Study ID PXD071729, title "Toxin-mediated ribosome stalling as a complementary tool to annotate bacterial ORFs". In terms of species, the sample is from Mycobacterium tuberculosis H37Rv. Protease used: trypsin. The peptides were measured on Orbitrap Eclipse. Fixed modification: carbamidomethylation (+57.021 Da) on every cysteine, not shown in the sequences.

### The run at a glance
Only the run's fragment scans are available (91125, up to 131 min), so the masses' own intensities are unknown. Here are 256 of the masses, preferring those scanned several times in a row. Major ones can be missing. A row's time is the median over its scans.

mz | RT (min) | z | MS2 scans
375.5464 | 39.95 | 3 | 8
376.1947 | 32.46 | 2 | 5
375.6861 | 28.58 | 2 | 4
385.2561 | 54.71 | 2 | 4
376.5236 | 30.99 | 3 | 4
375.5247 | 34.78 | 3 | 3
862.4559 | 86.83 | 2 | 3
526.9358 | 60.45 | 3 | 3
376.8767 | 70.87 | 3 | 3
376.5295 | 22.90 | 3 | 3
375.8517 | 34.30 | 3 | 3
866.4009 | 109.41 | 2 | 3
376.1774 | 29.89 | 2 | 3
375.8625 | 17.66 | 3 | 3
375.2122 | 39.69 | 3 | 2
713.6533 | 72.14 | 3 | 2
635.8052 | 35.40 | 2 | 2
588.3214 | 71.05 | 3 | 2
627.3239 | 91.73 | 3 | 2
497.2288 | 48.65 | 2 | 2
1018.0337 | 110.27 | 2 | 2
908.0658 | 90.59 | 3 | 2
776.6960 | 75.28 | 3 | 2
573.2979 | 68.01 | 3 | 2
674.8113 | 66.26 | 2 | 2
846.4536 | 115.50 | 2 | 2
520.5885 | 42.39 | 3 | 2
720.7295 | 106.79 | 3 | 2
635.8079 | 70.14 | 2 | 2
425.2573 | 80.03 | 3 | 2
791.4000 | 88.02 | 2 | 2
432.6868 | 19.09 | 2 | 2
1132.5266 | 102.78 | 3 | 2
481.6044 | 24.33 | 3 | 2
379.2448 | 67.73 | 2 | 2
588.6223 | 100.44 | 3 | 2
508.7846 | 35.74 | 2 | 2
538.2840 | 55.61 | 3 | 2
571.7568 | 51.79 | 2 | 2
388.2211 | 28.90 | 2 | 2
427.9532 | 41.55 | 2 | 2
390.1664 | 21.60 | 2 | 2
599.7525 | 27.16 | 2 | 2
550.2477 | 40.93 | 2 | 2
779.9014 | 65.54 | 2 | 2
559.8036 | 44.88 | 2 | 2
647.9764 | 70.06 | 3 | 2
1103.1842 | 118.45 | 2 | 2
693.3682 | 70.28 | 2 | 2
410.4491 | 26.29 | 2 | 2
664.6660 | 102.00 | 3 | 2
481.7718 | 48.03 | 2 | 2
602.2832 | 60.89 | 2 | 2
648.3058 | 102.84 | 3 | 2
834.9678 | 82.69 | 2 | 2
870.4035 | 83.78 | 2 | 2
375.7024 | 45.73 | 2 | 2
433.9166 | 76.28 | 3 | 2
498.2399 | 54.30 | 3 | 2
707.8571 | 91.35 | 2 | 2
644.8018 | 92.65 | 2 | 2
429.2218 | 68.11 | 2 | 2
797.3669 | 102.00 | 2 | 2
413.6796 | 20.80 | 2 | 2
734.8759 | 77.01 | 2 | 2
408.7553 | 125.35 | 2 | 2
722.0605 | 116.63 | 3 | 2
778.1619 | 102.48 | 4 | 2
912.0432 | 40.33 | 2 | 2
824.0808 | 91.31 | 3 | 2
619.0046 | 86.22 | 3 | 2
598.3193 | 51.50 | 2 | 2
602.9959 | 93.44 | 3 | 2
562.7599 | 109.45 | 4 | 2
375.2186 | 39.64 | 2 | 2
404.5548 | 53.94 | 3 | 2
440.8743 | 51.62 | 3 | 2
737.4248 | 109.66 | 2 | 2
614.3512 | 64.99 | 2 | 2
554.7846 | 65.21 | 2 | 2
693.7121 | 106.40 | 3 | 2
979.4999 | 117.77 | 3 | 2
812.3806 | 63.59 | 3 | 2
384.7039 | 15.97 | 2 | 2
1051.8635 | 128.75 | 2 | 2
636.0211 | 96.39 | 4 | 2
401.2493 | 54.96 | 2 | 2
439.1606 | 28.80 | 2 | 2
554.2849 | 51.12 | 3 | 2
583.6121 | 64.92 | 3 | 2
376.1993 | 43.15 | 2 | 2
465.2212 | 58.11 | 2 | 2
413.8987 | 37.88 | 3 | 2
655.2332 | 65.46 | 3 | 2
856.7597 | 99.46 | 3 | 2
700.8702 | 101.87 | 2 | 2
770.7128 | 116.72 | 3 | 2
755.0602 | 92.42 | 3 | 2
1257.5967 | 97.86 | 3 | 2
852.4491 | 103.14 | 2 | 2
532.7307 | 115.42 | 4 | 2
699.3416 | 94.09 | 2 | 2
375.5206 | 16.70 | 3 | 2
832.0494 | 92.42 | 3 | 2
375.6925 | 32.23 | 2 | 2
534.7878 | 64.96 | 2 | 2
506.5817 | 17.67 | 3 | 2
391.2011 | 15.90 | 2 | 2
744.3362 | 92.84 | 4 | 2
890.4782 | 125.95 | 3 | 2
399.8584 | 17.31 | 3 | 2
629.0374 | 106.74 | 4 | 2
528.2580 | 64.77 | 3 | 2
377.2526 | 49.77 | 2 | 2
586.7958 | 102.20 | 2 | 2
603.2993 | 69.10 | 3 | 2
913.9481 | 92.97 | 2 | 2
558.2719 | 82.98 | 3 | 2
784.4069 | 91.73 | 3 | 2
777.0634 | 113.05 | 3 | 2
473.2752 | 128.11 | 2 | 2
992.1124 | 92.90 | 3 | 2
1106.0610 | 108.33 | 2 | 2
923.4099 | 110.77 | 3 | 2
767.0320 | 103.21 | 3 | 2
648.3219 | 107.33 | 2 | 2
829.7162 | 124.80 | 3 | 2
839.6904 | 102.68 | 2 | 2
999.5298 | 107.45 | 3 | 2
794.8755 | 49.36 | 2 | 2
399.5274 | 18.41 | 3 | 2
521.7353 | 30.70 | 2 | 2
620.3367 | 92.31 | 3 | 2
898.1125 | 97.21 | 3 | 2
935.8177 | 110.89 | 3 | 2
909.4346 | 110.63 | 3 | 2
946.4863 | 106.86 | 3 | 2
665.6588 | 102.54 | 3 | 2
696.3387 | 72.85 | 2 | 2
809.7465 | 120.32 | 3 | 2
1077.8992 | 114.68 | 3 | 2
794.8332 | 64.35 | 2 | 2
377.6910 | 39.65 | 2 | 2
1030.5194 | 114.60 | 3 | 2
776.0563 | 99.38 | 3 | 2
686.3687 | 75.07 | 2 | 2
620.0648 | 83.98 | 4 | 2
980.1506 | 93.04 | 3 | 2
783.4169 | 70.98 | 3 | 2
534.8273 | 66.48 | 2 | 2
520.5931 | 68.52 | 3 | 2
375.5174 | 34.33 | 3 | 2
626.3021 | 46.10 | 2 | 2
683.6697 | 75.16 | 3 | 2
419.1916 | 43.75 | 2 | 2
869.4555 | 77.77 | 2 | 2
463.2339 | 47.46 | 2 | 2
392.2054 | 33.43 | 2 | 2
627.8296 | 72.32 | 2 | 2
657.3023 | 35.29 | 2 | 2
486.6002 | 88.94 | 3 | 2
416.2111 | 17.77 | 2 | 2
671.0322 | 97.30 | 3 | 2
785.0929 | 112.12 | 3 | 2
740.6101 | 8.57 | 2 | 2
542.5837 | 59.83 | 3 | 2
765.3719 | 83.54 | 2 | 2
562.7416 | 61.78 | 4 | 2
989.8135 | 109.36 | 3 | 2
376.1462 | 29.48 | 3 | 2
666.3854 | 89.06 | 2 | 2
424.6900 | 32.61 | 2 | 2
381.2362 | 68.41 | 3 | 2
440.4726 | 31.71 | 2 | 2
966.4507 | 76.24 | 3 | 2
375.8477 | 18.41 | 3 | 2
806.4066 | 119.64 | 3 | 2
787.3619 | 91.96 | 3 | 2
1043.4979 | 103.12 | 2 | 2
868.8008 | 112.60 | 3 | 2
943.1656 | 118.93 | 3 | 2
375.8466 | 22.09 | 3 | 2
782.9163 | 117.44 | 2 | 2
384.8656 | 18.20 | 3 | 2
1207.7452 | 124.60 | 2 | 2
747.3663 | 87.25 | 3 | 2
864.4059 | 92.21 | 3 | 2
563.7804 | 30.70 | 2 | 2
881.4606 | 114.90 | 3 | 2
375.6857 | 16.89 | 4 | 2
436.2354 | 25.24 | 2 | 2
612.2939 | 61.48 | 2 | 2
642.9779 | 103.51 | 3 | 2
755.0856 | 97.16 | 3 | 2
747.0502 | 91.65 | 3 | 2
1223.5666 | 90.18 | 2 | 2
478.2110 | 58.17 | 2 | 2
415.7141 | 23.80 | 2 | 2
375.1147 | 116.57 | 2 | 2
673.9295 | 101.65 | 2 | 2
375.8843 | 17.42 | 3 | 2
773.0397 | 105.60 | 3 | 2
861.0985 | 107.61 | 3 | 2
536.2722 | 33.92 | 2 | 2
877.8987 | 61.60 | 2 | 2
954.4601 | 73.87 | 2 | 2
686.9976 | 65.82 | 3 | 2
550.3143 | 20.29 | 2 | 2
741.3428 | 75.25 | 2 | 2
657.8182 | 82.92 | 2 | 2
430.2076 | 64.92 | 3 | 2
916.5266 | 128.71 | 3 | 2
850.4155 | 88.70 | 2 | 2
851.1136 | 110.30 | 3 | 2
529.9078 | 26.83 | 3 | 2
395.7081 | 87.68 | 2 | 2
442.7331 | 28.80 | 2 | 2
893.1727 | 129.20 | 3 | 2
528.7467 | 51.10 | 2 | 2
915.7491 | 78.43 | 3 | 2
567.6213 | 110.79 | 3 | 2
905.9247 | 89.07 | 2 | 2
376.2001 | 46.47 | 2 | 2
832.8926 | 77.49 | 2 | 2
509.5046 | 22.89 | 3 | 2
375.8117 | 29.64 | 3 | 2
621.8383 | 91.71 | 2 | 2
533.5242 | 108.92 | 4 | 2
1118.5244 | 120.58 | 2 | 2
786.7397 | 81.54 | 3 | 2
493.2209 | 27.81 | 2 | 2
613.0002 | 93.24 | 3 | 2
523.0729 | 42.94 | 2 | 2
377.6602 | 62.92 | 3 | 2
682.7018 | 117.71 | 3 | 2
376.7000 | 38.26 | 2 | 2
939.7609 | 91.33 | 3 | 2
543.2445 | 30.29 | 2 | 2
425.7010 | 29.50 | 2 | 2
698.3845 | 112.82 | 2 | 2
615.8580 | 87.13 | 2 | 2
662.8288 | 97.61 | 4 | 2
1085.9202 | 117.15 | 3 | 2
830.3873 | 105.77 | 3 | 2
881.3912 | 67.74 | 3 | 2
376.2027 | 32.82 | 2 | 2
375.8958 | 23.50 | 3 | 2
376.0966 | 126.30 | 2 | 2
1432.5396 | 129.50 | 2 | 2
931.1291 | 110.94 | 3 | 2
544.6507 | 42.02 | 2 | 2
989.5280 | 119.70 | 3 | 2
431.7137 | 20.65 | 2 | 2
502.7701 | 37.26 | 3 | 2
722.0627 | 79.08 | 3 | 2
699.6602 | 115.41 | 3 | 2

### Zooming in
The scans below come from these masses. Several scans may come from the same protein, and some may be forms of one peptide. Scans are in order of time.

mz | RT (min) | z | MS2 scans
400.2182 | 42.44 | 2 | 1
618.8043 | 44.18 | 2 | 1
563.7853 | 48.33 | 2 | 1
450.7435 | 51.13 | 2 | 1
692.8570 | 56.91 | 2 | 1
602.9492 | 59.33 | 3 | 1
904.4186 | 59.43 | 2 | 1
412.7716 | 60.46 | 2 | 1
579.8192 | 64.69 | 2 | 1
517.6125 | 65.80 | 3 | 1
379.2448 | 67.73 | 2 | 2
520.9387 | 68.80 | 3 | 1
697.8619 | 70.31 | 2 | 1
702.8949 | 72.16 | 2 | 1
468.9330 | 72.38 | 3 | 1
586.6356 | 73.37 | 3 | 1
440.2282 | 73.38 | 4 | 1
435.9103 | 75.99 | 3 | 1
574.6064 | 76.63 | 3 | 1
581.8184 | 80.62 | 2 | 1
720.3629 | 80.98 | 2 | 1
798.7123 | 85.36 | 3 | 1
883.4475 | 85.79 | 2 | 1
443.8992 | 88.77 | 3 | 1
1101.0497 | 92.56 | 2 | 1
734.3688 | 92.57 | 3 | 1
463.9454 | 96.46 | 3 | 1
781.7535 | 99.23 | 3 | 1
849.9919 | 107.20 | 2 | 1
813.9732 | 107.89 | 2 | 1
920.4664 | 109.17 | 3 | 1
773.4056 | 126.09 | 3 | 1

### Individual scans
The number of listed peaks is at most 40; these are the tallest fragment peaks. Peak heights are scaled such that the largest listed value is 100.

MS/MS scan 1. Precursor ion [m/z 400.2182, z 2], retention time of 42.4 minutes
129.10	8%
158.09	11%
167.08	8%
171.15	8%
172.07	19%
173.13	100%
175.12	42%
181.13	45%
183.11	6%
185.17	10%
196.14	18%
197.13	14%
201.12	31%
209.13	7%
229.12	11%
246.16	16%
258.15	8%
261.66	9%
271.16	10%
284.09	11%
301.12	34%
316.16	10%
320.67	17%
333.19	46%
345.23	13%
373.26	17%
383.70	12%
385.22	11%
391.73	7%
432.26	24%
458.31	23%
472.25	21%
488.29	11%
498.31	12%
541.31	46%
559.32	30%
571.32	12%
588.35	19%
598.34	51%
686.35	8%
Interpreted peaks:
- y(1) +R, 175.12
- y(2) +A, 246.16
- y(4) +PE, 472.25
- y(5) +V, 571.32
- y(6) +D, 686.35
- b(2) +ID, 229.12
- y(1)-NH3, 158.09
- a(2), 201.12
Interpretation: IDVPEAR
Confidence: 99%
Source protein: GTPase Obg (obg, P9WMT1)

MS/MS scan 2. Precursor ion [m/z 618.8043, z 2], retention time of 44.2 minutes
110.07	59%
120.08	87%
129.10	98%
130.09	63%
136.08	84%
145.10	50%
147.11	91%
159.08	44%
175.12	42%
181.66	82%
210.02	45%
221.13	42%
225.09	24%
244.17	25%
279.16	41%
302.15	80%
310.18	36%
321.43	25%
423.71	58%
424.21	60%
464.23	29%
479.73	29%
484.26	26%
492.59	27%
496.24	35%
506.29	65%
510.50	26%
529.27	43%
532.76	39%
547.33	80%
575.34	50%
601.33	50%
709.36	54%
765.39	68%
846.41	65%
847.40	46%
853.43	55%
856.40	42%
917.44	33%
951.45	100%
Interpreted peaks:
- y(1) +K, 147.11
- y(2) +Y, 310.18
- y(4) +DA, 496.24
- y(6) +NV, 709.36
- y(7) +H, 846.41
- y(7) 2+, 423.71
- y(8) +A, 917.44
- y(9) 2+ +F, 532.76
- b(8), 856.40
- y(1)-H2O, 129.10
- y(1)-NH3, 130.09
- b(3)-H2O, 302.15
- a(2), 145.10
- imm. H, 110.07
- imm. F, 120.08
- imm. Y, 136.08
- y(7) 2+ isotope, 424.21
Interpretation: ATFAHNVDAYK
Confidence: 99%
Source protein: Trans-acting enoyl reductase (Rv2953, P9WGV5)

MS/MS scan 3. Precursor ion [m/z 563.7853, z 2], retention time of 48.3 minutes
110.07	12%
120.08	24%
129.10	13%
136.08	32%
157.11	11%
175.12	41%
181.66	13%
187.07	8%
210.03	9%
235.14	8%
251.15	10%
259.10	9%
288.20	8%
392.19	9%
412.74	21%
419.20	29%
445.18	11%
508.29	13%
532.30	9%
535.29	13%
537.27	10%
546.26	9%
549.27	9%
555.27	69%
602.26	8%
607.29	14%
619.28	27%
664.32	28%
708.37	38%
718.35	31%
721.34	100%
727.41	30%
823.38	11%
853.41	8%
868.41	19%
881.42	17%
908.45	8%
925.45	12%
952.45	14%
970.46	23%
Interpreted peaks:
- y(1) +R, 175.12
- y(4) +VYA, 508.29
- y(6) +AE, 708.37
- y(7) +D, 823.38
- y(8) +F, 970.46
- b(3) +RFD, 419.20
- b(5) +AE, 619.28
- b(6) +V, 718.35
- b(7) +Y, 881.42
- b(8) +A, 952.45
- y(1)-H2O, 157.11
- y(3)-NH3, 392.19
- b(5)-NH3, 602.26
- prec-NH3 2+, 555.27
- internal DA, 187.07
- imm. F, 120.08
- imm. Y, 136.08
Interpretation: RFDAEVYAR
Confidence: 99%
Source protein: Probable dipeptidase PepE (pepE, P9WHS7)

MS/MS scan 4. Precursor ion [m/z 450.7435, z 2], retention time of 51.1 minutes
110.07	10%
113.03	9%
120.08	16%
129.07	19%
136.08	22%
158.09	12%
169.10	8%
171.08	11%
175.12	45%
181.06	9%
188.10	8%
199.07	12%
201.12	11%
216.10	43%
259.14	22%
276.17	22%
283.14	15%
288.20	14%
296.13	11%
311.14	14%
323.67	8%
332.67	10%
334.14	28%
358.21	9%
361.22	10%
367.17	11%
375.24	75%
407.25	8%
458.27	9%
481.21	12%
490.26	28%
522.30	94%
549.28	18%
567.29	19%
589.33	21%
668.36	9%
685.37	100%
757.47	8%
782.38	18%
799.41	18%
Interpreted peaks:
- y(1) +R, 175.12
- y(4) +SPV, 458.27
- y(1)-NH3, 158.09
- y(6)-H2O, 668.36
Interpretation: VDLDSPVR
Confidence: 90%
Source protein: Possible penicillin-binding protein (Rv1730c, P71988)
Probably co-isolated: ASHALSPPVEVSR, 3+, precursor 450.58. Ions: b(3) 296.13, y(3) 361.22, b(4) 367.17, y(4) 490.26, b(6) 567.29, y(5) 589.33

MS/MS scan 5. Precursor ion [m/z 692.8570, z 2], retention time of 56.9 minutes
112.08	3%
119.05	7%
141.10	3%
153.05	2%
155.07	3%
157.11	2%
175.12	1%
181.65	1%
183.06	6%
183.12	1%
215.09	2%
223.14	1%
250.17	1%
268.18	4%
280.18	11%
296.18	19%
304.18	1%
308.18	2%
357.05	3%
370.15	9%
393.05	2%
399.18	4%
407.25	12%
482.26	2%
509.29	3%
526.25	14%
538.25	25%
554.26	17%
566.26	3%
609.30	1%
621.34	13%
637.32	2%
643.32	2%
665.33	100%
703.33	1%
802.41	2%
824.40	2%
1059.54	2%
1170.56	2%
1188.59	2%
Interpreted peaks:
- y(1) +R, 175.12
- y(6), 703.33
- y(7) +V, 802.41
- y(10) +GTV, 1059.54
- y(11) +E, 1188.59
- y(12) 2+ +P, 643.32
- y(1)-H2O, 157.11
- y(11)-H2O, 1170.56
Interpretation: VPEGTVVLDENGR
Confidence: 90%
Source protein: GTPase Obg (obg, P9WMT1)

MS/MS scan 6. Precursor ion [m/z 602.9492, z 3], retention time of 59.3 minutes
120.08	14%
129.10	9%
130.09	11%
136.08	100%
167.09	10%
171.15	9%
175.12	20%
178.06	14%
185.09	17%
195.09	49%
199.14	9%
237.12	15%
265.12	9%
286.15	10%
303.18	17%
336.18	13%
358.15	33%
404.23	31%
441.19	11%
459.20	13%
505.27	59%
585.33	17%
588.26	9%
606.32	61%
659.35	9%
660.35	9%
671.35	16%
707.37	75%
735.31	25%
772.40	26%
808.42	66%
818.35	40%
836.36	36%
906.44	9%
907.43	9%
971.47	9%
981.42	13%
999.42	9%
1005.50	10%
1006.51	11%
Interpreted peaks:
- y(1) +R, 175.12
- y(3) +GA, 303.18
- y(4) +T, 404.23
- y(5) +T, 505.27
- y(6) +T, 606.32
- y(7) +T, 707.37
- y(8) +T, 808.42
- b(2) +GH, 195.09
- b(3) +Y, 358.15
- b(4) +T, 459.20
- b(6) +FE, 735.31
- b(7) +T, 836.36
- b(8) +Y, 999.42
- y(3)-NH3, 286.15
- b(4)-H2O, 441.19
- b(5)-H2O, 588.26
- b(7)-H2O, 818.35
- b(8)-H2O, 981.42
- a(2), 167.09
- internal YT-CO, 237.12
- internal YT, 265.12
- imm. F, 120.08
- imm. Y, 136.08
Interpretation: GHYTFETYTTTTTGAR
Confidence: 99%
Source protein: Trans-acting enoyl reductase (Rv2953, P9WGV5)

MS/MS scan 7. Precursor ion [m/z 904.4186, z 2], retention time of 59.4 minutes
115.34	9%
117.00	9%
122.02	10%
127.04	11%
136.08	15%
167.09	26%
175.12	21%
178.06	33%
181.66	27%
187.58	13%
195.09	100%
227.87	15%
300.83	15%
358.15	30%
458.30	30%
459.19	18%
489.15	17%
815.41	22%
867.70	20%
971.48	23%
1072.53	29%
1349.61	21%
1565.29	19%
Interpreted peaks:
- y(1) +R, 175.12
- y(9), 971.48
- y(10) +T, 1072.53
- b(2) +GH, 195.09
- b(3) +Y, 358.15
- a(2), 167.09
- imm. Y, 136.08
Interpretation: GHYTFETYTTTTTGAR via the M+1 peak
Confidence: 90%
Source protein: Trans-acting enoyl reductase (Rv2953, P9WGV5)

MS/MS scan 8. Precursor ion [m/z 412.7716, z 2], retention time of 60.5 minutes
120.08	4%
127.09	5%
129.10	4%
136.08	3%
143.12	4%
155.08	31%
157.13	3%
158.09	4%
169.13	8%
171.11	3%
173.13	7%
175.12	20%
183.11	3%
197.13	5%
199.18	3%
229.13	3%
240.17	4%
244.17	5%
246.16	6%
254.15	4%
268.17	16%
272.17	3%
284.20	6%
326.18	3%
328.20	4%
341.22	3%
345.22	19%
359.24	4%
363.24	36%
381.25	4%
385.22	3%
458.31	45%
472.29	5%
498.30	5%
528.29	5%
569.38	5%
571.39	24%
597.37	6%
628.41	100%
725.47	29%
Interpreted peaks:
- y(1) +R, 175.12
- y(2) +A, 246.16
- y(3) +V, 345.22
- y(4) +I, 458.31
- y(5) +I, 571.39
- y(6) +G, 628.41
- y(7) +P, 725.47
- y(7) 2+, 363.24
- b(2) +VP, 197.13
- b(3) +G, 254.15
- y(1)-NH3, 158.09
- y(2)-NH3, 229.13
- y(3)-NH3, 328.20
- a(2), 169.13
- internal PG-CO, 127.09
- internal GI-CO, 143.12
- internal PG, 155.08
- internal GI, 171.11
- internal PGI, 268.17
- internal GII, 284.20
- internal PGII, 381.25
Interpretation: VPGIIVAR
Confidence: 99%
Source protein: Isocitrate lyase 2 (icl2, Q8VJU4) (or a close relative)
Probably co-isolated: LRDLVINAPAR, 3+, precursor 413.25. Ions: b(3) 385.22, b(4) 498.30, y(5) 528.29, b(5) 597.37

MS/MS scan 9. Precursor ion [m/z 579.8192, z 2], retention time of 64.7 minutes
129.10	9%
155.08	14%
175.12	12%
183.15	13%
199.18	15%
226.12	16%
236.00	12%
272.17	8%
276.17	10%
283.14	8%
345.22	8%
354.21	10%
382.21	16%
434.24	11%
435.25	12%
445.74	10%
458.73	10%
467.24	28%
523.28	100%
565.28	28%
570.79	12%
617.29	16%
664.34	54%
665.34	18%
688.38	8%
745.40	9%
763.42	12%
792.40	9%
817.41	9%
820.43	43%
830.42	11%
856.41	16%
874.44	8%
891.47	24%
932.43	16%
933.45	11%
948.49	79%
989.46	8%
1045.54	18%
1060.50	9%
Interpreted peaks:
- y(1) +R, 175.12
- y(2) +T, 276.17
- y(4) +GT, 434.24
- y(5) +M, 565.28
- y(6) +V, 664.34
- y(7) +V, 763.42
- y(7) 2+, 382.21
- y(8) +G, 820.43
- y(9) +A, 891.47
- y(10) +G, 948.49
- y(11) +P, 1045.54
- y(11) 2+, 523.28
- y(7)-H2O, 745.40
- y(9)-NH3, 874.44
- a(2), 183.15
- internal PG, 155.08
- internal PGA, 226.12
- internal PGAG, 283.14
Interpretation: LPGAGVVMGTTR
Confidence: 99%
Source protein: Trans-acting enoyl reductase (Rv2953, P9WGV5)

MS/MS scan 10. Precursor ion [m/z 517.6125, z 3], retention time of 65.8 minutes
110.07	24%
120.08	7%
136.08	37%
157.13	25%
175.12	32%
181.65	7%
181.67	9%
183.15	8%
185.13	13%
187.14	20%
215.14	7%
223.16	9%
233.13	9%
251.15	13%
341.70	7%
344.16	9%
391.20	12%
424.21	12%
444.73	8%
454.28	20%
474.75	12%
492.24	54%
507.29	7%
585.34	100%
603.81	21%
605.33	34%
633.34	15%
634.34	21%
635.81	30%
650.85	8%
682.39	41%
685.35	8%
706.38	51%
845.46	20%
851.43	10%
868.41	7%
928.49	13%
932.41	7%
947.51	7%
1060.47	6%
Interpreted peaks:
- y(1) +R, 175.12
- y(3) +TD, 391.20
- y(4) +T, 492.24
- y(5) +L, 605.33
- y(6) +T, 706.38
- b(5), 585.34
- b(6) +P, 682.39
- b(6) 2+, 341.70
- b(7) +Y, 845.46
- y(7)-H2O, 851.43
- y(8)-H2O 2+, 474.75
- b(8)-H2O, 928.49
- internal TL-CO, 187.14
- internal TL, 215.14
- imm. Y, 136.08
Interpretation: RLVTDPYTLTTDR
Confidence: 99%
Source protein: Trans-acting enoyl reductase (Rv2953, P9WGV5)

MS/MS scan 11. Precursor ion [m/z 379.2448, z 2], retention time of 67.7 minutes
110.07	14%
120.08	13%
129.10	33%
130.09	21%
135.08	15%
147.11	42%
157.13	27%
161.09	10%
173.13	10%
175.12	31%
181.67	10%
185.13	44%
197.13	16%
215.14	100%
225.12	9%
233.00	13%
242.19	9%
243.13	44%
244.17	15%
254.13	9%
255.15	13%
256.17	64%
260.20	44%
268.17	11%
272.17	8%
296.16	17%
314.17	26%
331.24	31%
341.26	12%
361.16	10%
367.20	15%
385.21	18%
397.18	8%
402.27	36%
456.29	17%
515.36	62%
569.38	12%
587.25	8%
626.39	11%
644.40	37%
Interpreted peaks:
- y(1) +K, 147.11
- y(2) +L, 260.20
- y(3) +A, 331.24
- y(4) +A, 402.27
- y(5) +L, 515.36
- y(6) +E, 644.40
- b(2) +LE, 243.13
- y(1)-H2O, 129.10
- y(1)-NH3, 130.09
- y(2)-H2O, 242.19
- y(6)-H2O, 626.39
- b(2)-H2O, 225.12
- a(2), 215.14
- internal LA-CO, 157.13
- internal LA, 185.13
- internal LAA, 256.17
- internal ELA-H2O, 296.16
- internal ELA, 314.17
- internal ELAA, 385.21
Interpretation: LELAALK
Confidence: 99%
Source protein: Probable dipeptidase PepE (pepE, P9WHS7)

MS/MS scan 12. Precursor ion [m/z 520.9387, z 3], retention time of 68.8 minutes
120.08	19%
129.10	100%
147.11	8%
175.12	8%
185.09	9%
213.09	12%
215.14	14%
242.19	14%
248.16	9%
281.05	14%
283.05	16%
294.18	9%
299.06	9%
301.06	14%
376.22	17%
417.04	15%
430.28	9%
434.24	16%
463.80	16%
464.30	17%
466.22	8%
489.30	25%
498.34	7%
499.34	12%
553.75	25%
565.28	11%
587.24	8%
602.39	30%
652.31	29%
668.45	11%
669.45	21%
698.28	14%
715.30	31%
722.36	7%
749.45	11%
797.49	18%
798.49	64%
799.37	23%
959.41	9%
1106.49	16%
Interpreted peaks:
- y(1) +K, 147.11
- y(2) +T, 248.16
- y(4) +GA, 376.22
- y(5) +L, 489.30
- y(6) +L, 602.39
- y(7) +F, 749.45
- b(5), 587.24
- b(6) +Q, 715.30
- b(8) +PF, 959.41
- y(1)-H2O, 129.10
- b(6)-NH3, 698.28
- imm. F, 120.08
Interpretation: ADERDQPFLLGATK
Confidence: 99%
Source protein: Isocitrate lyase 2 (icl2, Q8VJU4) (or a close relative)

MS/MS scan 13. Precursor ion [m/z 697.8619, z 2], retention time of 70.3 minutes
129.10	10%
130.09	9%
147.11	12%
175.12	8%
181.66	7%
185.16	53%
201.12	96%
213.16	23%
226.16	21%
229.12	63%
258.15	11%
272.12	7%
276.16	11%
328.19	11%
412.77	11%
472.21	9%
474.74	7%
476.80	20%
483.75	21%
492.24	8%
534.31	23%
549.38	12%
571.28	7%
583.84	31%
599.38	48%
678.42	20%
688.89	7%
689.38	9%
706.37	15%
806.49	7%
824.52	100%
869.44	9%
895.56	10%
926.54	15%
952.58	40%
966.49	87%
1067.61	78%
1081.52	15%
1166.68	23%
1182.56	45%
Compared with scan 10, the neutral mass is about 156.11 Da lighter. Recurring here: scan 10's y(1), y(4) and y(6).
Interpreted peaks:
- y(1) +R, 175.12
- y(4) +TTD, 492.24
- y(6) +TL, 706.37
- y(7) +Y, 869.44
- y(8) +P, 966.49
- y(8) 2+, 483.75
- y(9) +D, 1081.52
- y(10) +T, 1182.56
- b(2) +LV, 213.16
- y(8)-H2O 2+, 474.74
- a(2), 185.16
Interpretation: LVTDPYTLTTDR
Confidence: 99%
Source protein: Trans-acting enoyl reductase (Rv2953, P9WGV5)
Probably co-isolated: DLVDGAPKPLLEK, 2+, precursor 697.90. Ions: y(1) 147.11, b(2) 229.12, y(2) 276.16, b(3) 328.19, b(6) 571.28, y(5) 599.38, y(7) 824.52, y(8) 895.56, y(9) 952.58, y(10) 1067.61, y(11) 1166.68

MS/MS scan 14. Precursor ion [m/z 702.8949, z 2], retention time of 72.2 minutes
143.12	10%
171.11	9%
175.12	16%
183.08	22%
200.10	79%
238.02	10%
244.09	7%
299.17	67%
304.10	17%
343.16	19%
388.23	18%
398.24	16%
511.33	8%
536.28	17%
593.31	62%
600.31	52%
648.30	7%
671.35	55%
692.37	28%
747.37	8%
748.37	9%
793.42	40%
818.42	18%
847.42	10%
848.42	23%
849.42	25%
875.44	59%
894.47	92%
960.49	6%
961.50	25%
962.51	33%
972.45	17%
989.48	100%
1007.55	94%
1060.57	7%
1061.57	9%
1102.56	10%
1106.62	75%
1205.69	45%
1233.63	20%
Interpreted peaks:
- y(1) +R, 175.12
- y(4) +PYT, 536.28
- y(5) +G, 593.31
- y(6) +V, 692.37
- y(7) +T, 793.42
- y(8) +T, 894.47
- y(9) +L, 1007.55
- y(10) +V, 1106.62
- y(11) +V, 1205.69
- b(2) +AQ, 200.10
- b(3) +V, 299.17
- b(4) +V, 398.24
- b(5) +L, 511.33
- b(2)-NH3, 183.08
Interpretation: AQVVLTTVGPYTR
Confidence: 99%
Source protein: Trans-acting enoyl reductase (Rv2953, P9WGV5)
Probably co-isolated: GDMINGFAPDAAAR, 2+, precursor 703.33. Ions: b(3) 304.10, y(4) 388.23, y(6) 600.31, y(8) 818.42, y(9) 875.44, y(10) 989.48, y(11) 1102.56

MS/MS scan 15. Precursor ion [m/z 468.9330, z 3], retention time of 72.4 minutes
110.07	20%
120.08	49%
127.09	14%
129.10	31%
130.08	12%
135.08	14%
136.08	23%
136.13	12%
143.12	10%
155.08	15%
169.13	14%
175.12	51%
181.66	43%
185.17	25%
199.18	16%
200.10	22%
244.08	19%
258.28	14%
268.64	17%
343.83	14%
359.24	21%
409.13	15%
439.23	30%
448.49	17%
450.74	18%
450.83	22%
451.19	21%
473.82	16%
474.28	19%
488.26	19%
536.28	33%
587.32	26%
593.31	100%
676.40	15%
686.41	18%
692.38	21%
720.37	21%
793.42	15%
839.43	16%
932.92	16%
Same neutral mass as scan 14, at another charge and at about the same time. Shared peaks include scan 14's b(2), y(1), y(4), y(5), y(6) and y(7).
Interpreted peaks:
- y(1) +R, 175.12
- y(3) +YT, 439.23
- y(4) +P, 536.28
- y(4) 2+, 268.64
- y(5) +G, 593.31
- y(6) +V, 692.38
- y(7) +T, 793.42
- b(2) +AQ, 200.10
- imm. Y, 136.08
Interpretation: AQVVLTTVGPYTR
Confidence: 99%
Source protein: Trans-acting enoyl reductase (Rv2953, P9WGV5)

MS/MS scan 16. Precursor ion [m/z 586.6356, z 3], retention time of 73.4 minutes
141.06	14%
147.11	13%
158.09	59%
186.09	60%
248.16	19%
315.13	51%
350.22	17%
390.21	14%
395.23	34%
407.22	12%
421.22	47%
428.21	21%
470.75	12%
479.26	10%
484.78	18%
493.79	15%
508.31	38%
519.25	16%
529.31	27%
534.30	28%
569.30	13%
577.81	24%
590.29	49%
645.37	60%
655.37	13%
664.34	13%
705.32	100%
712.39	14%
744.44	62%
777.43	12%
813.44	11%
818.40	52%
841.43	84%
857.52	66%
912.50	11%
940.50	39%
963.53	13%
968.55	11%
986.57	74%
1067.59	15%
Interpreted peaks:
- y(3) +SQR, 390.21
- y(4) +E, 519.25
- y(5) +A, 590.29
- y(6) +D, 705.32
- y(7) +I, 818.40
- b(5), 655.37
- b(6) +G, 712.39
- b(7) +E, 841.43
- b(7) 2+, 421.22
- b(8) +V, 940.50
- b(8) 2+, 470.75
- y(1)-NH3, 158.09
- a(7), 813.44
- a(8), 912.50
Interpretation: RHTIFGEVIDAESQR
Confidence: 99%
Source protein: Peptidyl-prolyl cis-trans isomerase A (ppiA, P9WHW3)
Probably co-isolated: NAELVHIFTK, 2+, precursor 586.33. Ions: y(1) 147.11, b(2) 186.09, y(2) 248.16, b(3) 315.13, y(3) 395.23, b(4) 428.21, y(5) 645.37, b(6) 664.34, y(6) 744.44, b(7) 777.43, y(7) 857.52, y(8) 986.57

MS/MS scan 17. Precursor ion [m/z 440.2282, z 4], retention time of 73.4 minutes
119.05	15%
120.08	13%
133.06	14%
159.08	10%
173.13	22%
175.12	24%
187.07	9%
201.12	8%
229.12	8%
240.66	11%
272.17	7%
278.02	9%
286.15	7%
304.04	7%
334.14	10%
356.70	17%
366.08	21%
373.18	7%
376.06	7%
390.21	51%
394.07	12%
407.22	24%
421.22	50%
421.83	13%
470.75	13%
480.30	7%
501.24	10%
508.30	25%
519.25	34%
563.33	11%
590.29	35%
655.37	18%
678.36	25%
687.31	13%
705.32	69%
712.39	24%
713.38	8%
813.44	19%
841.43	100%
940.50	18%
The same neutral mass as scan 16, in a different charge state and at about the same time. The peaks in common include that scan's b(7), b(7) 2+, b(8), b(8) 2+, y(3), y(4), y(5) and y(6).
Interpreted peaks:
- y(1) +R, 175.12
- y(3) +SQ, 390.21
- y(4) +E, 519.25
- y(5) +A, 590.29
- y(6) +D, 705.32
- b(4), 508.30
- b(5) +F, 655.37
- b(6) +G, 712.39
- b(6) 2+, 356.70
- b(7) +E, 841.43
- b(7) 2+, 421.22
- b(8) +V, 940.50
- b(8) 2+, 470.75
- y(3)-NH3, 373.18
- y(4)-H2O, 501.24
- y(6)-H2O, 687.31
- a(4), 480.30
- a(7), 813.44
- internal GE-CO, 159.08
- internal GE, 187.07
- internal EV-CO, 201.12
- internal EV, 229.12
- internal FGE, 334.14
- imm. F, 120.08
Interpretation: RHTIFGEVIDAESQR
Confidence: 99%
Source protein: Peptidyl-prolyl cis-trans isomerase A (ppiA, P9WHW3)

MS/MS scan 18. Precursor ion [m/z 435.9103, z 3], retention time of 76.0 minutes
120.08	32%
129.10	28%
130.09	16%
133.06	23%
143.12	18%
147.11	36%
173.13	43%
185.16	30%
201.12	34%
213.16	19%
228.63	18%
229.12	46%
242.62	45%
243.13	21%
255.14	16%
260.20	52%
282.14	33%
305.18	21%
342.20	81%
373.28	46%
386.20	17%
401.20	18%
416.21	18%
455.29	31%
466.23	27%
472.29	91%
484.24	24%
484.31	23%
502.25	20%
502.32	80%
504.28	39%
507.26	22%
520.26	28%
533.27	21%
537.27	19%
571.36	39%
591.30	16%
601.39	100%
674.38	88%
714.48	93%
Interpreted peaks:
- y(1) +K, 147.11
- y(3) +GT, 305.18
- y(5) +AQ, 504.28
- y(7) +GL, 674.38
- b(2) +TV, 201.12
- b(4) +AN, 386.20
- b(5) +F, 533.27
- y(1)-H2O, 129.10
- y(1)-NH3, 130.09
- y(4)-NH3, 416.21
- a(2), 173.13
- imm. F, 120.08
Interpretation: TVANFVGLAQGTK
Confidence: 99%
Source protein: Peptidyl-prolyl cis-trans isomerase A (ppiA, P9WHW3)

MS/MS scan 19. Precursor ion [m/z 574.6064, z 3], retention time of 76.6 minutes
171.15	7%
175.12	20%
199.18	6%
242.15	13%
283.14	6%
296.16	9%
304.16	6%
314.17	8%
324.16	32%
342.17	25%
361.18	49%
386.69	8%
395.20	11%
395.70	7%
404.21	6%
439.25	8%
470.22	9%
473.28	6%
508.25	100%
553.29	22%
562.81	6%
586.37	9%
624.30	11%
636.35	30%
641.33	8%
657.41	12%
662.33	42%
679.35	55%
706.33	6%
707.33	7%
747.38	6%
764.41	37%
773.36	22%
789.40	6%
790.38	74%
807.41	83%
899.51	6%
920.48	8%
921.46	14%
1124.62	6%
Interpreted peaks:
- y(1) +R, 175.12
- y(11)-H2O 2+, 624.30
- y(15)-H2O 2+, 773.36
Interpretation: ASGGPSGPFYDGAVFHR
Confidence: 35%
Source protein: Peptidyl-prolyl cis-trans isomerase A (ppiA, P9WHW3), if the peptide is right

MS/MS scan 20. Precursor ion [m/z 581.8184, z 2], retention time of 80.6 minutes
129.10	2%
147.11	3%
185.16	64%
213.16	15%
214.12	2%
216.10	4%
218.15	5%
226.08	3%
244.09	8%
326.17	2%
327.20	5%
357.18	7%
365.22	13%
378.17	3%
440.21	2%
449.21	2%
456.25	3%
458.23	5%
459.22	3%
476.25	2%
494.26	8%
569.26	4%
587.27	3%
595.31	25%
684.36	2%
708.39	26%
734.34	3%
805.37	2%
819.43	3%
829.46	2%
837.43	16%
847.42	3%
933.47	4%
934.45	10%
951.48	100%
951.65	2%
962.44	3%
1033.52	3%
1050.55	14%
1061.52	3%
Interpreted peaks:
- y(1) +K, 147.11
- y(2) +A, 218.15
- y(8), 829.46
- y(1)-H2O, 129.10
Interpretation: YGLPLVAACAK
Confidence: 90%
Source protein: Trans-acting enoyl reductase (Rv2953, P9WGV5)

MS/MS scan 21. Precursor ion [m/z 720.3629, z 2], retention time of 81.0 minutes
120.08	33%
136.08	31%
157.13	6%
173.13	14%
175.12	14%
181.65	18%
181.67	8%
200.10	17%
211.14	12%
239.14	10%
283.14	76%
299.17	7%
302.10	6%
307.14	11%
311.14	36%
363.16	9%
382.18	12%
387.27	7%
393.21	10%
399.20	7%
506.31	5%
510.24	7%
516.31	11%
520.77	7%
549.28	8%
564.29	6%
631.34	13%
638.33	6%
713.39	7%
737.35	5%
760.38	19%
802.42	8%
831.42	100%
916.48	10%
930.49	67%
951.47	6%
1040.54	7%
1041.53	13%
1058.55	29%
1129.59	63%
Interpreted peaks:
- y(1) +R, 175.12
- y(3) +VL, 387.27
- y(4) +E, 516.31
- y(5) +D, 631.34
- y(6) +E, 760.38
- y(7) +A, 831.42
- y(8) +V, 930.49
- y(9) +Q, 1058.55
- y(10) +A, 1129.59
- b(2) +FY, 311.14
- b(3) +A, 382.18
- b(4) +Q, 510.24
- y(9)-H2O, 1040.54
- y(9)-NH3, 1041.53
- y(9)-H2O 2+, 520.77
- a(2), 283.14
- internal AQ, 200.10
- internal AQV, 299.17
- internal YAQ, 363.16
- imm. F, 120.08
- imm. Y, 136.08
Interpretation: FYAQVAEDEVLR
Confidence: 99%
Source protein: Group 2 truncated hemoglobin GlbO (glbO, P9WN23)

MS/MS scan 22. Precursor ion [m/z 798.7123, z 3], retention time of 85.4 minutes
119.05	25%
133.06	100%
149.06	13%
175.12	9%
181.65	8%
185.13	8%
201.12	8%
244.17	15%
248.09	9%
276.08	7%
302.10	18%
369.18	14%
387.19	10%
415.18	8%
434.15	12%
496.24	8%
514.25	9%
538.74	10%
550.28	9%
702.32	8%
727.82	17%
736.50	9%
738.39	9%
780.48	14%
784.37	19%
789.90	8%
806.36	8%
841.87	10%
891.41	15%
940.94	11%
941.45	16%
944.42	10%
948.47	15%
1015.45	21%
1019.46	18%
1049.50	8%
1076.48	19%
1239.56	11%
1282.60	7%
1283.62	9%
Interpreted peaks:
- y(1) +R, 175.12
- y(6), 702.32
- y(9) +PGY, 1019.46
- y(10) +G, 1076.48
- y(10) 2+, 538.74
- y(11) +Y, 1239.56
- y(14) 2+ +GGT, 727.82
- y(15) 2+ +I, 784.37
- y(16) 2+ +D, 841.87
- y(17) 2+ +V, 891.41
- y(18) 2+ +V, 940.94
- b(3) +EGD, 302.10
- b(4) +I, 415.18
- b(5) +V, 514.25
- b(5)-H2O, 496.24
- a(4), 387.19
Interpretation: EGDIVVVDIGGTYGPGYHSDSTR
Confidence: 99%
Source protein: Probable dipeptidase PepE (pepE, P9WHS7)

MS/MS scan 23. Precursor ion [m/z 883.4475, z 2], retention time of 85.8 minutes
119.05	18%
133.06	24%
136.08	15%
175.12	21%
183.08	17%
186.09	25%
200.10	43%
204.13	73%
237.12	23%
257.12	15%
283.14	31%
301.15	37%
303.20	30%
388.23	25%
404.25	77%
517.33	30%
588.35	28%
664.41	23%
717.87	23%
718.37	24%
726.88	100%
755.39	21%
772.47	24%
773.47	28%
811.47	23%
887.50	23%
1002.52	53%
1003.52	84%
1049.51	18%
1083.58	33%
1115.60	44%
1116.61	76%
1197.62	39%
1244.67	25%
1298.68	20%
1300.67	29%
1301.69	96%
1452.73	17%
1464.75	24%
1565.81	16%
Interpreted peaks:
- y(2) +GK, 204.13
- y(3) +V, 303.20
- y(4) +T, 404.25
- y(5) +I, 517.33
- y(6) +F, 664.41
- y(7) +F, 811.47
- y(10) +GSQ, 1083.58
- y(11) +N, 1197.62
- y(12) +T, 1298.68
- y(14) +PG, 1452.73
- y(14) 2+, 726.88
- y(15) 2+ +G, 755.39
- b(2) +AN, 186.09
- b(3) +A, 257.12
- y(14)-H2O 2+, 717.87
- y(14)-NH3 2+, 718.37
- internal AGPG, 283.14
Interpretation: ANAGPGTNGSQFFITVGK
Confidence: 99%
Source protein: Peptidyl-prolyl cis-trans isomerase A (ppiA, P9WHW3)
Probably co-isolated: AQTYGQLDDALTVAAAR, 2+, precursor 882.45. Ions: y(1) 175.12, b(2) 200.10, b(3) 301.15, y(4) 388.23, y(6) 588.35, y(8) 772.47, y(9) 887.50, y(10) 1002.52, y(11) 1115.60

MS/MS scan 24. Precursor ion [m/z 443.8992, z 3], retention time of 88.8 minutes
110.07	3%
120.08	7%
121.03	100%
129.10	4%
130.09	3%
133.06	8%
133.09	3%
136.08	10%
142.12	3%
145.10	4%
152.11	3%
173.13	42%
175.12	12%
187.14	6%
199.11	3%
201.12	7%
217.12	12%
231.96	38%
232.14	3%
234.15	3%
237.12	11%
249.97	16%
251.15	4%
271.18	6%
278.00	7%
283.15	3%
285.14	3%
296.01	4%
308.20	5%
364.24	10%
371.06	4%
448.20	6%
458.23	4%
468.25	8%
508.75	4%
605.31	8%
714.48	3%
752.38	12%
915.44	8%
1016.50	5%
Interpreted peaks:
- y(2) +SK, 234.15
- y(4) +YA, 468.25
- y(5) +H, 605.31
- y(6) +F, 752.38
- y(7) +Y, 915.44
- y(7) 2+, 458.23
- y(8) +T, 1016.50
- y(8) 2+, 508.75
- b(2) +SL, 201.12
- y(1)-H2O, 129.10
- y(1)-NH3, 130.09
- y(2)-NH3, 217.12
- a(2), 173.13
- internal YFH, 448.20
- imm. H, 110.07
- imm. F, 120.08
- imm. Y, 136.08
Interpretation: SLLTYFHYASK
Confidence: 99%
Source protein: Possible exported protein (Rv0633c, P96923)

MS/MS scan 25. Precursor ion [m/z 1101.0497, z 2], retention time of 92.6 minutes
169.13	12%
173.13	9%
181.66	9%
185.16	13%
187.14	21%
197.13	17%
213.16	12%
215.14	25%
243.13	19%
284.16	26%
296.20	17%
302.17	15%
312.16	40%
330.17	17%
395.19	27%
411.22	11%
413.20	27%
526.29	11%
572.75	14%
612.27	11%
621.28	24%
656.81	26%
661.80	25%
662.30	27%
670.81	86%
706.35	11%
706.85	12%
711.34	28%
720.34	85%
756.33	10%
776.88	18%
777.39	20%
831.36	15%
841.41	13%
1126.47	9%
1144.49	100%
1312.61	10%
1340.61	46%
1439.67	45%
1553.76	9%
Interpreted peaks:
- b(8), 831.36
- b(11) +PTD, 1144.49
- b(11) 2+, 572.75
- b(12) 2+ +P, 621.28
- b(13) +V, 1340.61
- b(13) 2+, 670.81
- b(14) +V, 1439.67
- b(14) 2+, 720.34
- b(15) 2+ +I, 776.88
- b(16) 2+ +E, 841.41
- y(3)-H2O, 302.17
- b(11)-H2O, 1126.47
- b(12)-H2O 2+, 612.27
- b(13)-H2O 2+, 661.80
- b(14)-H2O 2+, 711.34
- a(13), 1312.61
- internal PV-CO, 169.13
- internal VI-CO, 185.16
- internal IT-CO, 187.14
- internal PV, 197.13
- internal VI, 213.16
- internal IT, 215.14
- internal IE, 243.13
- internal PVV, 296.20
- internal DPV, 312.16
- internal IES, 330.17
- internal DPVV, 411.22
- internal TDPV, 413.20
- b(13)-H2O 2+ isotope, 662.30
- b(15) 2+ isotope, 777.39
Interpretation: TATDGNDRPTDPVVIESITIS
Confidence: 90%
Source protein: Peptidyl-prolyl cis-trans isomerase A (ppiA, P9WHW3)

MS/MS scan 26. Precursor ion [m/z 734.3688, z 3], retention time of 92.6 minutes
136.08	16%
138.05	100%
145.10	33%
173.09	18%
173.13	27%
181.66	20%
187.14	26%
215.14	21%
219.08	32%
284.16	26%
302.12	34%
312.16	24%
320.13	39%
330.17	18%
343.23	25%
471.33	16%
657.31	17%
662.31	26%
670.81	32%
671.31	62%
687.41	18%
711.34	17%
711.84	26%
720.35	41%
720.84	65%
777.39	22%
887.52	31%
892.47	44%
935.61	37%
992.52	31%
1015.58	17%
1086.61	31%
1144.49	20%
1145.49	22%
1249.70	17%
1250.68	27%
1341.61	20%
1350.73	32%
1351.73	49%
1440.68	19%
Same neutral mass as scan 25, in a different charge state and at about the same time. The peaks in common include that scan's b(11), b(13) 2+ and b(14) 2+.
Interpreted peaks:
- b(2) +TA, 173.09
- b(11), 1144.49
- b(13) 2+ +PV, 670.81
- b(14) 2+ +V, 720.35
- b(13)-NH3 2+, 662.31
- b(14)-H2O 2+, 711.34
- b(14)-NH3 2+, 711.84
- a(2), 145.10
- b(14) 2+ isotope, 720.84
- b(11) isotope, 1145.49
Interpretation: TATDGNDRPTDPVVIESITIS
Confidence: 60%
Source protein: Peptidyl-prolyl cis-trans isomerase A (ppiA, P9WHW3), if the peptide is right

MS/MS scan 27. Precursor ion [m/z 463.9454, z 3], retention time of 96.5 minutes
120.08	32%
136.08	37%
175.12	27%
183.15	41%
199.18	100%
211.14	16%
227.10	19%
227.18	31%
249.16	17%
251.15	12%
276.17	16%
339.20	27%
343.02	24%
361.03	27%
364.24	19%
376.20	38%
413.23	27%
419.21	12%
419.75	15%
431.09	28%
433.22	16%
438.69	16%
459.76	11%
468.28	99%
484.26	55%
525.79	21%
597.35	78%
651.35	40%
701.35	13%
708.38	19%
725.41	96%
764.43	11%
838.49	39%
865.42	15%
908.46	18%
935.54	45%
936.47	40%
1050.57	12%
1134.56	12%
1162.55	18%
Interpreted peaks:
- y(1) +R, 175.12
- y(2) +T, 276.17
- y(3) +H, 413.23
- y(4) +A, 484.26
- y(5) +L, 597.35
- y(6) +Q, 725.41
- y(7) +L, 838.49
- y(7) 2+, 419.75
- y(8) +P, 935.54
- y(8) 2+, 468.28
- y(9) +D, 1050.57
- y(9) 2+, 525.79
- b(2) +LL, 227.18
- y(6)-NH3, 708.38
- y(8)-NH3 2+, 459.76
- a(2), 199.18
- internal PL-CO, 183.15
- internal PL, 211.14
- internal PLQ, 339.20
Interpretation: LLLDPLQLAHTR
Confidence: 99%
Source protein: Possible penicillin-binding protein (Rv1730c, P71988)

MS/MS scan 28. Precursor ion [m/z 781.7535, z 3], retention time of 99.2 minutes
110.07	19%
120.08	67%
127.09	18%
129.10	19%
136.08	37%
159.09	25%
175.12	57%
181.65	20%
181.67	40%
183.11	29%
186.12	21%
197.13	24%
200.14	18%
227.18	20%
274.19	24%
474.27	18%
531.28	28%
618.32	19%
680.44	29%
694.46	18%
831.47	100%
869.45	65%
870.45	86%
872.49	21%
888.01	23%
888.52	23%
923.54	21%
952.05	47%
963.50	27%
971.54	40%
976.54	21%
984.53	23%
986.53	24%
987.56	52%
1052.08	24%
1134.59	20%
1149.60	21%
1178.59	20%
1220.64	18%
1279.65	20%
Interpreted peaks:
- y(1) +R, 175.12
- y(9), 872.49
- y(10) +N, 986.53
- y(11) +Y, 1149.60
- y(12) +A, 1220.64
- b(10), 976.54
- imm. F, 120.08
- imm. Y, 136.08
Interpretation: LPQLTPPGTAFAYNNSGLVVAGR
Confidence: 90%
Source protein: Possible penicillin-binding protein (Rv1730c, P71988)

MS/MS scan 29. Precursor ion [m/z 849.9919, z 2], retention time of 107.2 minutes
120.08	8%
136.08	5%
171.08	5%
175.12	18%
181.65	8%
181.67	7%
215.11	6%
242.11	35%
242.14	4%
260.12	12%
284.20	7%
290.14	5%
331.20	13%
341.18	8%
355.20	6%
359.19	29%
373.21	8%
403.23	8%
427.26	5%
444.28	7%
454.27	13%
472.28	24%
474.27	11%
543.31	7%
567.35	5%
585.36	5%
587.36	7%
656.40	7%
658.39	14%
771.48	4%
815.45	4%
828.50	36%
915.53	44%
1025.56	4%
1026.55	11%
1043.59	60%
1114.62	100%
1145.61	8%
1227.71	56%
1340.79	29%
Interpreted peaks:
- y(1) +R, 175.12
- y(2) +D, 290.14
- y(3) +L, 403.23
- y(4) +A, 474.27
- y(5) +L, 587.36
- y(6) +A, 658.39
- y(7) +L, 771.48
- y(8) +G, 828.50
- y(9) +S, 915.53
- y(10) +Q, 1043.59
- y(11) +A, 1114.62
- y(12) +L, 1227.71
- y(13) +L, 1340.79
- b(3) +STA, 260.12
- b(4) +V, 359.19
- b(5) +L, 472.28
- b(6) +L, 585.36
- b(7) +A, 656.40
- y(10)-NH3, 1026.55
- b(2)-H2O, 171.08
- b(3)-H2O, 242.11
- b(4)-H2O, 341.18
- b(5)-H2O, 454.27
- b(6)-H2O, 567.35
- a(4), 331.20
- a(5), 444.28
- internal AVL, 284.20
Interpretation: STAVLLAQSGLALALDR
Confidence: 99%
Source protein: Trans-acting enoyl reductase (Rv2953, P9WGV5)

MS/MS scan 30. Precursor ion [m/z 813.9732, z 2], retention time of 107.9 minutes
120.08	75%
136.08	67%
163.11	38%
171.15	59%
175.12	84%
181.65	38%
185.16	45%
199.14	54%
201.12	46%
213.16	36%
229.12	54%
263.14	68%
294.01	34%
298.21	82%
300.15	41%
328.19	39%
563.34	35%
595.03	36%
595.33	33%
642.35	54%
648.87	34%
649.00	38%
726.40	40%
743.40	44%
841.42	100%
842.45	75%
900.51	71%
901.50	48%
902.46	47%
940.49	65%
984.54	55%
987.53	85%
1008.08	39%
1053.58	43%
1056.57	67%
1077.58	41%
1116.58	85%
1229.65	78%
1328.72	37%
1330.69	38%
Interpreted peaks:
- y(8), 900.51
- y(9) +S, 987.53
- y(10) +E, 1116.58
- y(11) +L, 1229.65
- y(12) +V, 1328.72
- b(2) +VV, 199.14
- b(3) +V, 298.21
- a(2), 171.15
Interpretation: VVVVLESPLDSIIDK via the M+1 peak
Confidence: 90%
Source protein: Probable fatty-acid-CoA ligase FadD34 (Fatty-acid-CoA synthetase) (Fatty-acid-CoA synthase) (fadD34, L7N699)

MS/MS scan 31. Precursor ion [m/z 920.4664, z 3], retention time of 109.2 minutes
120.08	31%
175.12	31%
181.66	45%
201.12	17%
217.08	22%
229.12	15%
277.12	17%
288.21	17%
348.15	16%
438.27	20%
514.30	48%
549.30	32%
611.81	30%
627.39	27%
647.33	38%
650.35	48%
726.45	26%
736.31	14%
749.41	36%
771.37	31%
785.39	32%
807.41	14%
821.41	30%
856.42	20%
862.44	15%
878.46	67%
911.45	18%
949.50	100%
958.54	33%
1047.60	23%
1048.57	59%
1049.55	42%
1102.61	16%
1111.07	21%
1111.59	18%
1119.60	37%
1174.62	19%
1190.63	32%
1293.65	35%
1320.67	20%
Interpreted peaks:
- y(1) +R, 175.12
- y(5), 549.30
- y(6) +T, 650.35
- y(7) +V, 749.41
- y(8) +E, 878.46
- y(9) +A, 949.50
- y(10) +V, 1048.57
- y(11) +A, 1119.60
- y(12) +A, 1190.63
- b(13) 2+, 611.81
- b(14) +A, 1293.65
- b(14) 2+, 647.33
- b(16) 2+ +FE, 785.39
- b(18) 2+ +AA, 856.42
- y(18)-NH3 2+, 911.45
- internal VT, 201.12
- internal EV, 229.12
- internal FE, 277.12
- imm. F, 120.08
Interpretation: VSGITHPSAATAEAFEAAVAEVTATTTR
Confidence: 90%
Source protein: DUF2277 domain-containing protein (Rv2828A, I6YAC9)

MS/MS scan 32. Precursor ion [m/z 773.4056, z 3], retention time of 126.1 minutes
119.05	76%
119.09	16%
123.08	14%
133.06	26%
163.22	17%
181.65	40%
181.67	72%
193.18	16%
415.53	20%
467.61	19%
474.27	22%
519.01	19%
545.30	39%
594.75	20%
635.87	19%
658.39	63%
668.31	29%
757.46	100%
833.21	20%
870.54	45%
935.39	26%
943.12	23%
Interpreted peaks:
- y(4), 474.27
- y(5) +A, 545.30
- y(6) +I, 658.39
- y(7) +V, 757.46
- y(8) +L, 870.54
- y(12) 2+, 635.87
- b(8), 935.39
Interpretation: VAWM(ox)SESQLASEILVIADLAR
Confidence: 90%
Source protein: ESX-1 secretion-associated protein EspD (espD, P9WJD5)

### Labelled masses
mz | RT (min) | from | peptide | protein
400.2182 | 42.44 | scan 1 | IDVPEAR | obg
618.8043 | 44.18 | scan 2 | ATFAHNVDAYK | Rv2953
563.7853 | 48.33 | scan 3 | RFDAEVYAR | pepE
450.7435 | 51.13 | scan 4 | VDLDSPVR | Possible penicillin-binding protein (P71988)
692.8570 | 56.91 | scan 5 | VPEGTVVLDENGR | obg
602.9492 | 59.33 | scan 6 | GHYTFETYTTTTTGAR | Rv2953
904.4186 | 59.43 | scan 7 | GHYTFETYTTTTTGAR via the M+1 peak | Rv2953
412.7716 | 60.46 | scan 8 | VPGIIVAR | icl2 (or a close relative)
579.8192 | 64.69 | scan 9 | LPGAGVVMGTTR | Rv2953
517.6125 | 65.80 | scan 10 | RLVTDPYTLTTDR | Rv2953
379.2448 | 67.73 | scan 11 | LELAALK | pepE
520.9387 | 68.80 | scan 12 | ADERDQPFLLGATK | icl2 (or a close relative)
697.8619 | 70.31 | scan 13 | LVTDPYTLTTDR | Rv2953
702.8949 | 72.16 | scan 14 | AQVVLTTVGPYTR | Rv2953
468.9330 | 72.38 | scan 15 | AQVVLTTVGPYTR | Rv2953
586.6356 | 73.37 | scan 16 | RHTIFGEVIDAESQR | ppiA
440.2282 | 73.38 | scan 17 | RHTIFGEVIDAESQR | ppiA
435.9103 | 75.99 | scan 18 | TVANFVGLAQGTK | ppiA
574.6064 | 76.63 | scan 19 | ASGGPSGPFYDGAVFHR (only a guess) | ppiA, if the peptide is right
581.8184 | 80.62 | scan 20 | YGLPLVAACAK | Rv2953
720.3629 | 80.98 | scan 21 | FYAQVAEDEVLR | glbO
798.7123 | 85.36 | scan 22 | EGDIVVVDIGGTYGPGYHSDSTR | pepE
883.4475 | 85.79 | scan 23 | ANAGPGTNGSQFFITVGK | ppiA
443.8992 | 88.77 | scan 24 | SLLTYFHYASK | Possible exported protein (P96923)
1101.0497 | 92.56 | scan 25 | TATDGNDRPTDPVVIESITIS | ppiA
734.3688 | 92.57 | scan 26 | TATDGNDRPTDPVVIESITIS (uncertain) | ppiA, if the peptide is right
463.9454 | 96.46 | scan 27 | LLLDPLQLAHTR | Possible penicillin-binding protein (P71988)
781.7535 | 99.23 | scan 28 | LPQLTPPGTAFAYNNSGLVVAGR | Possible penicillin-binding protein (P71988)
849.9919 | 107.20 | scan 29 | STAVLLAQSGLALALDR | Rv2953
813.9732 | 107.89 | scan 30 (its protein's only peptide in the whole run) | VVVVLESPLDSIIDK via the M+1 peak | fadD34 (rests on one peptide)
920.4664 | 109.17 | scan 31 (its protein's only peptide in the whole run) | VSGITHPSAATAEAFEAAVAEVTATTTR | DUF2277 domain-containing protein (I6YAC9) (rests on one peptide)
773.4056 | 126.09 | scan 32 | VAWM(ox)SESQLASEILVIADLAR | espD

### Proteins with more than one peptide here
- Scans 1 and 5: 2 peptides of GTPase Obg (obg, P9WMT1). These scans cover residues 91-103 and 294-300 of its 479 residues.
- Scans 2, 6, 7, 9, 10, 13, 14, 15, 20 and 29: 8 peptides of Trans-acting enoyl reductase (Rv2953, P9WGV5). These scans cover residues 80-103, 204-216, 336-351, 354-381 and 405-416 of its 418 residues.
- Scans 3, 11 and 22: 3 peptides of Probable dipeptidase PepE (pepE, P9WHS7). These scans cover residues 5-13, 70-76 and 223-245 of its 375 residues.
- Scans 4, 27 and 28: 3 peptides of Possible penicillin-binding protein (Rv1730c, P71988). These scans cover residues 131-138, 192-214 and 231-242 of its 517 residues.
- Scans 8 and 12: 2 peptides of Isocitrate lyase 2 (icl2, Q8VJU4). These scans cover residues 245-252 and 265-278 of its 766 residues. Each could also come from a close relative.
- Scans 16, 17, 18, 23 and 25: 4 peptides of Peptidyl-prolyl cis-trans isomerase A (ppiA, P9WHW3). These scans cover residues 38-50, 116-133, 140-154 and 162-182 of its 182 residues. Scans 19 and 26 may belong here too.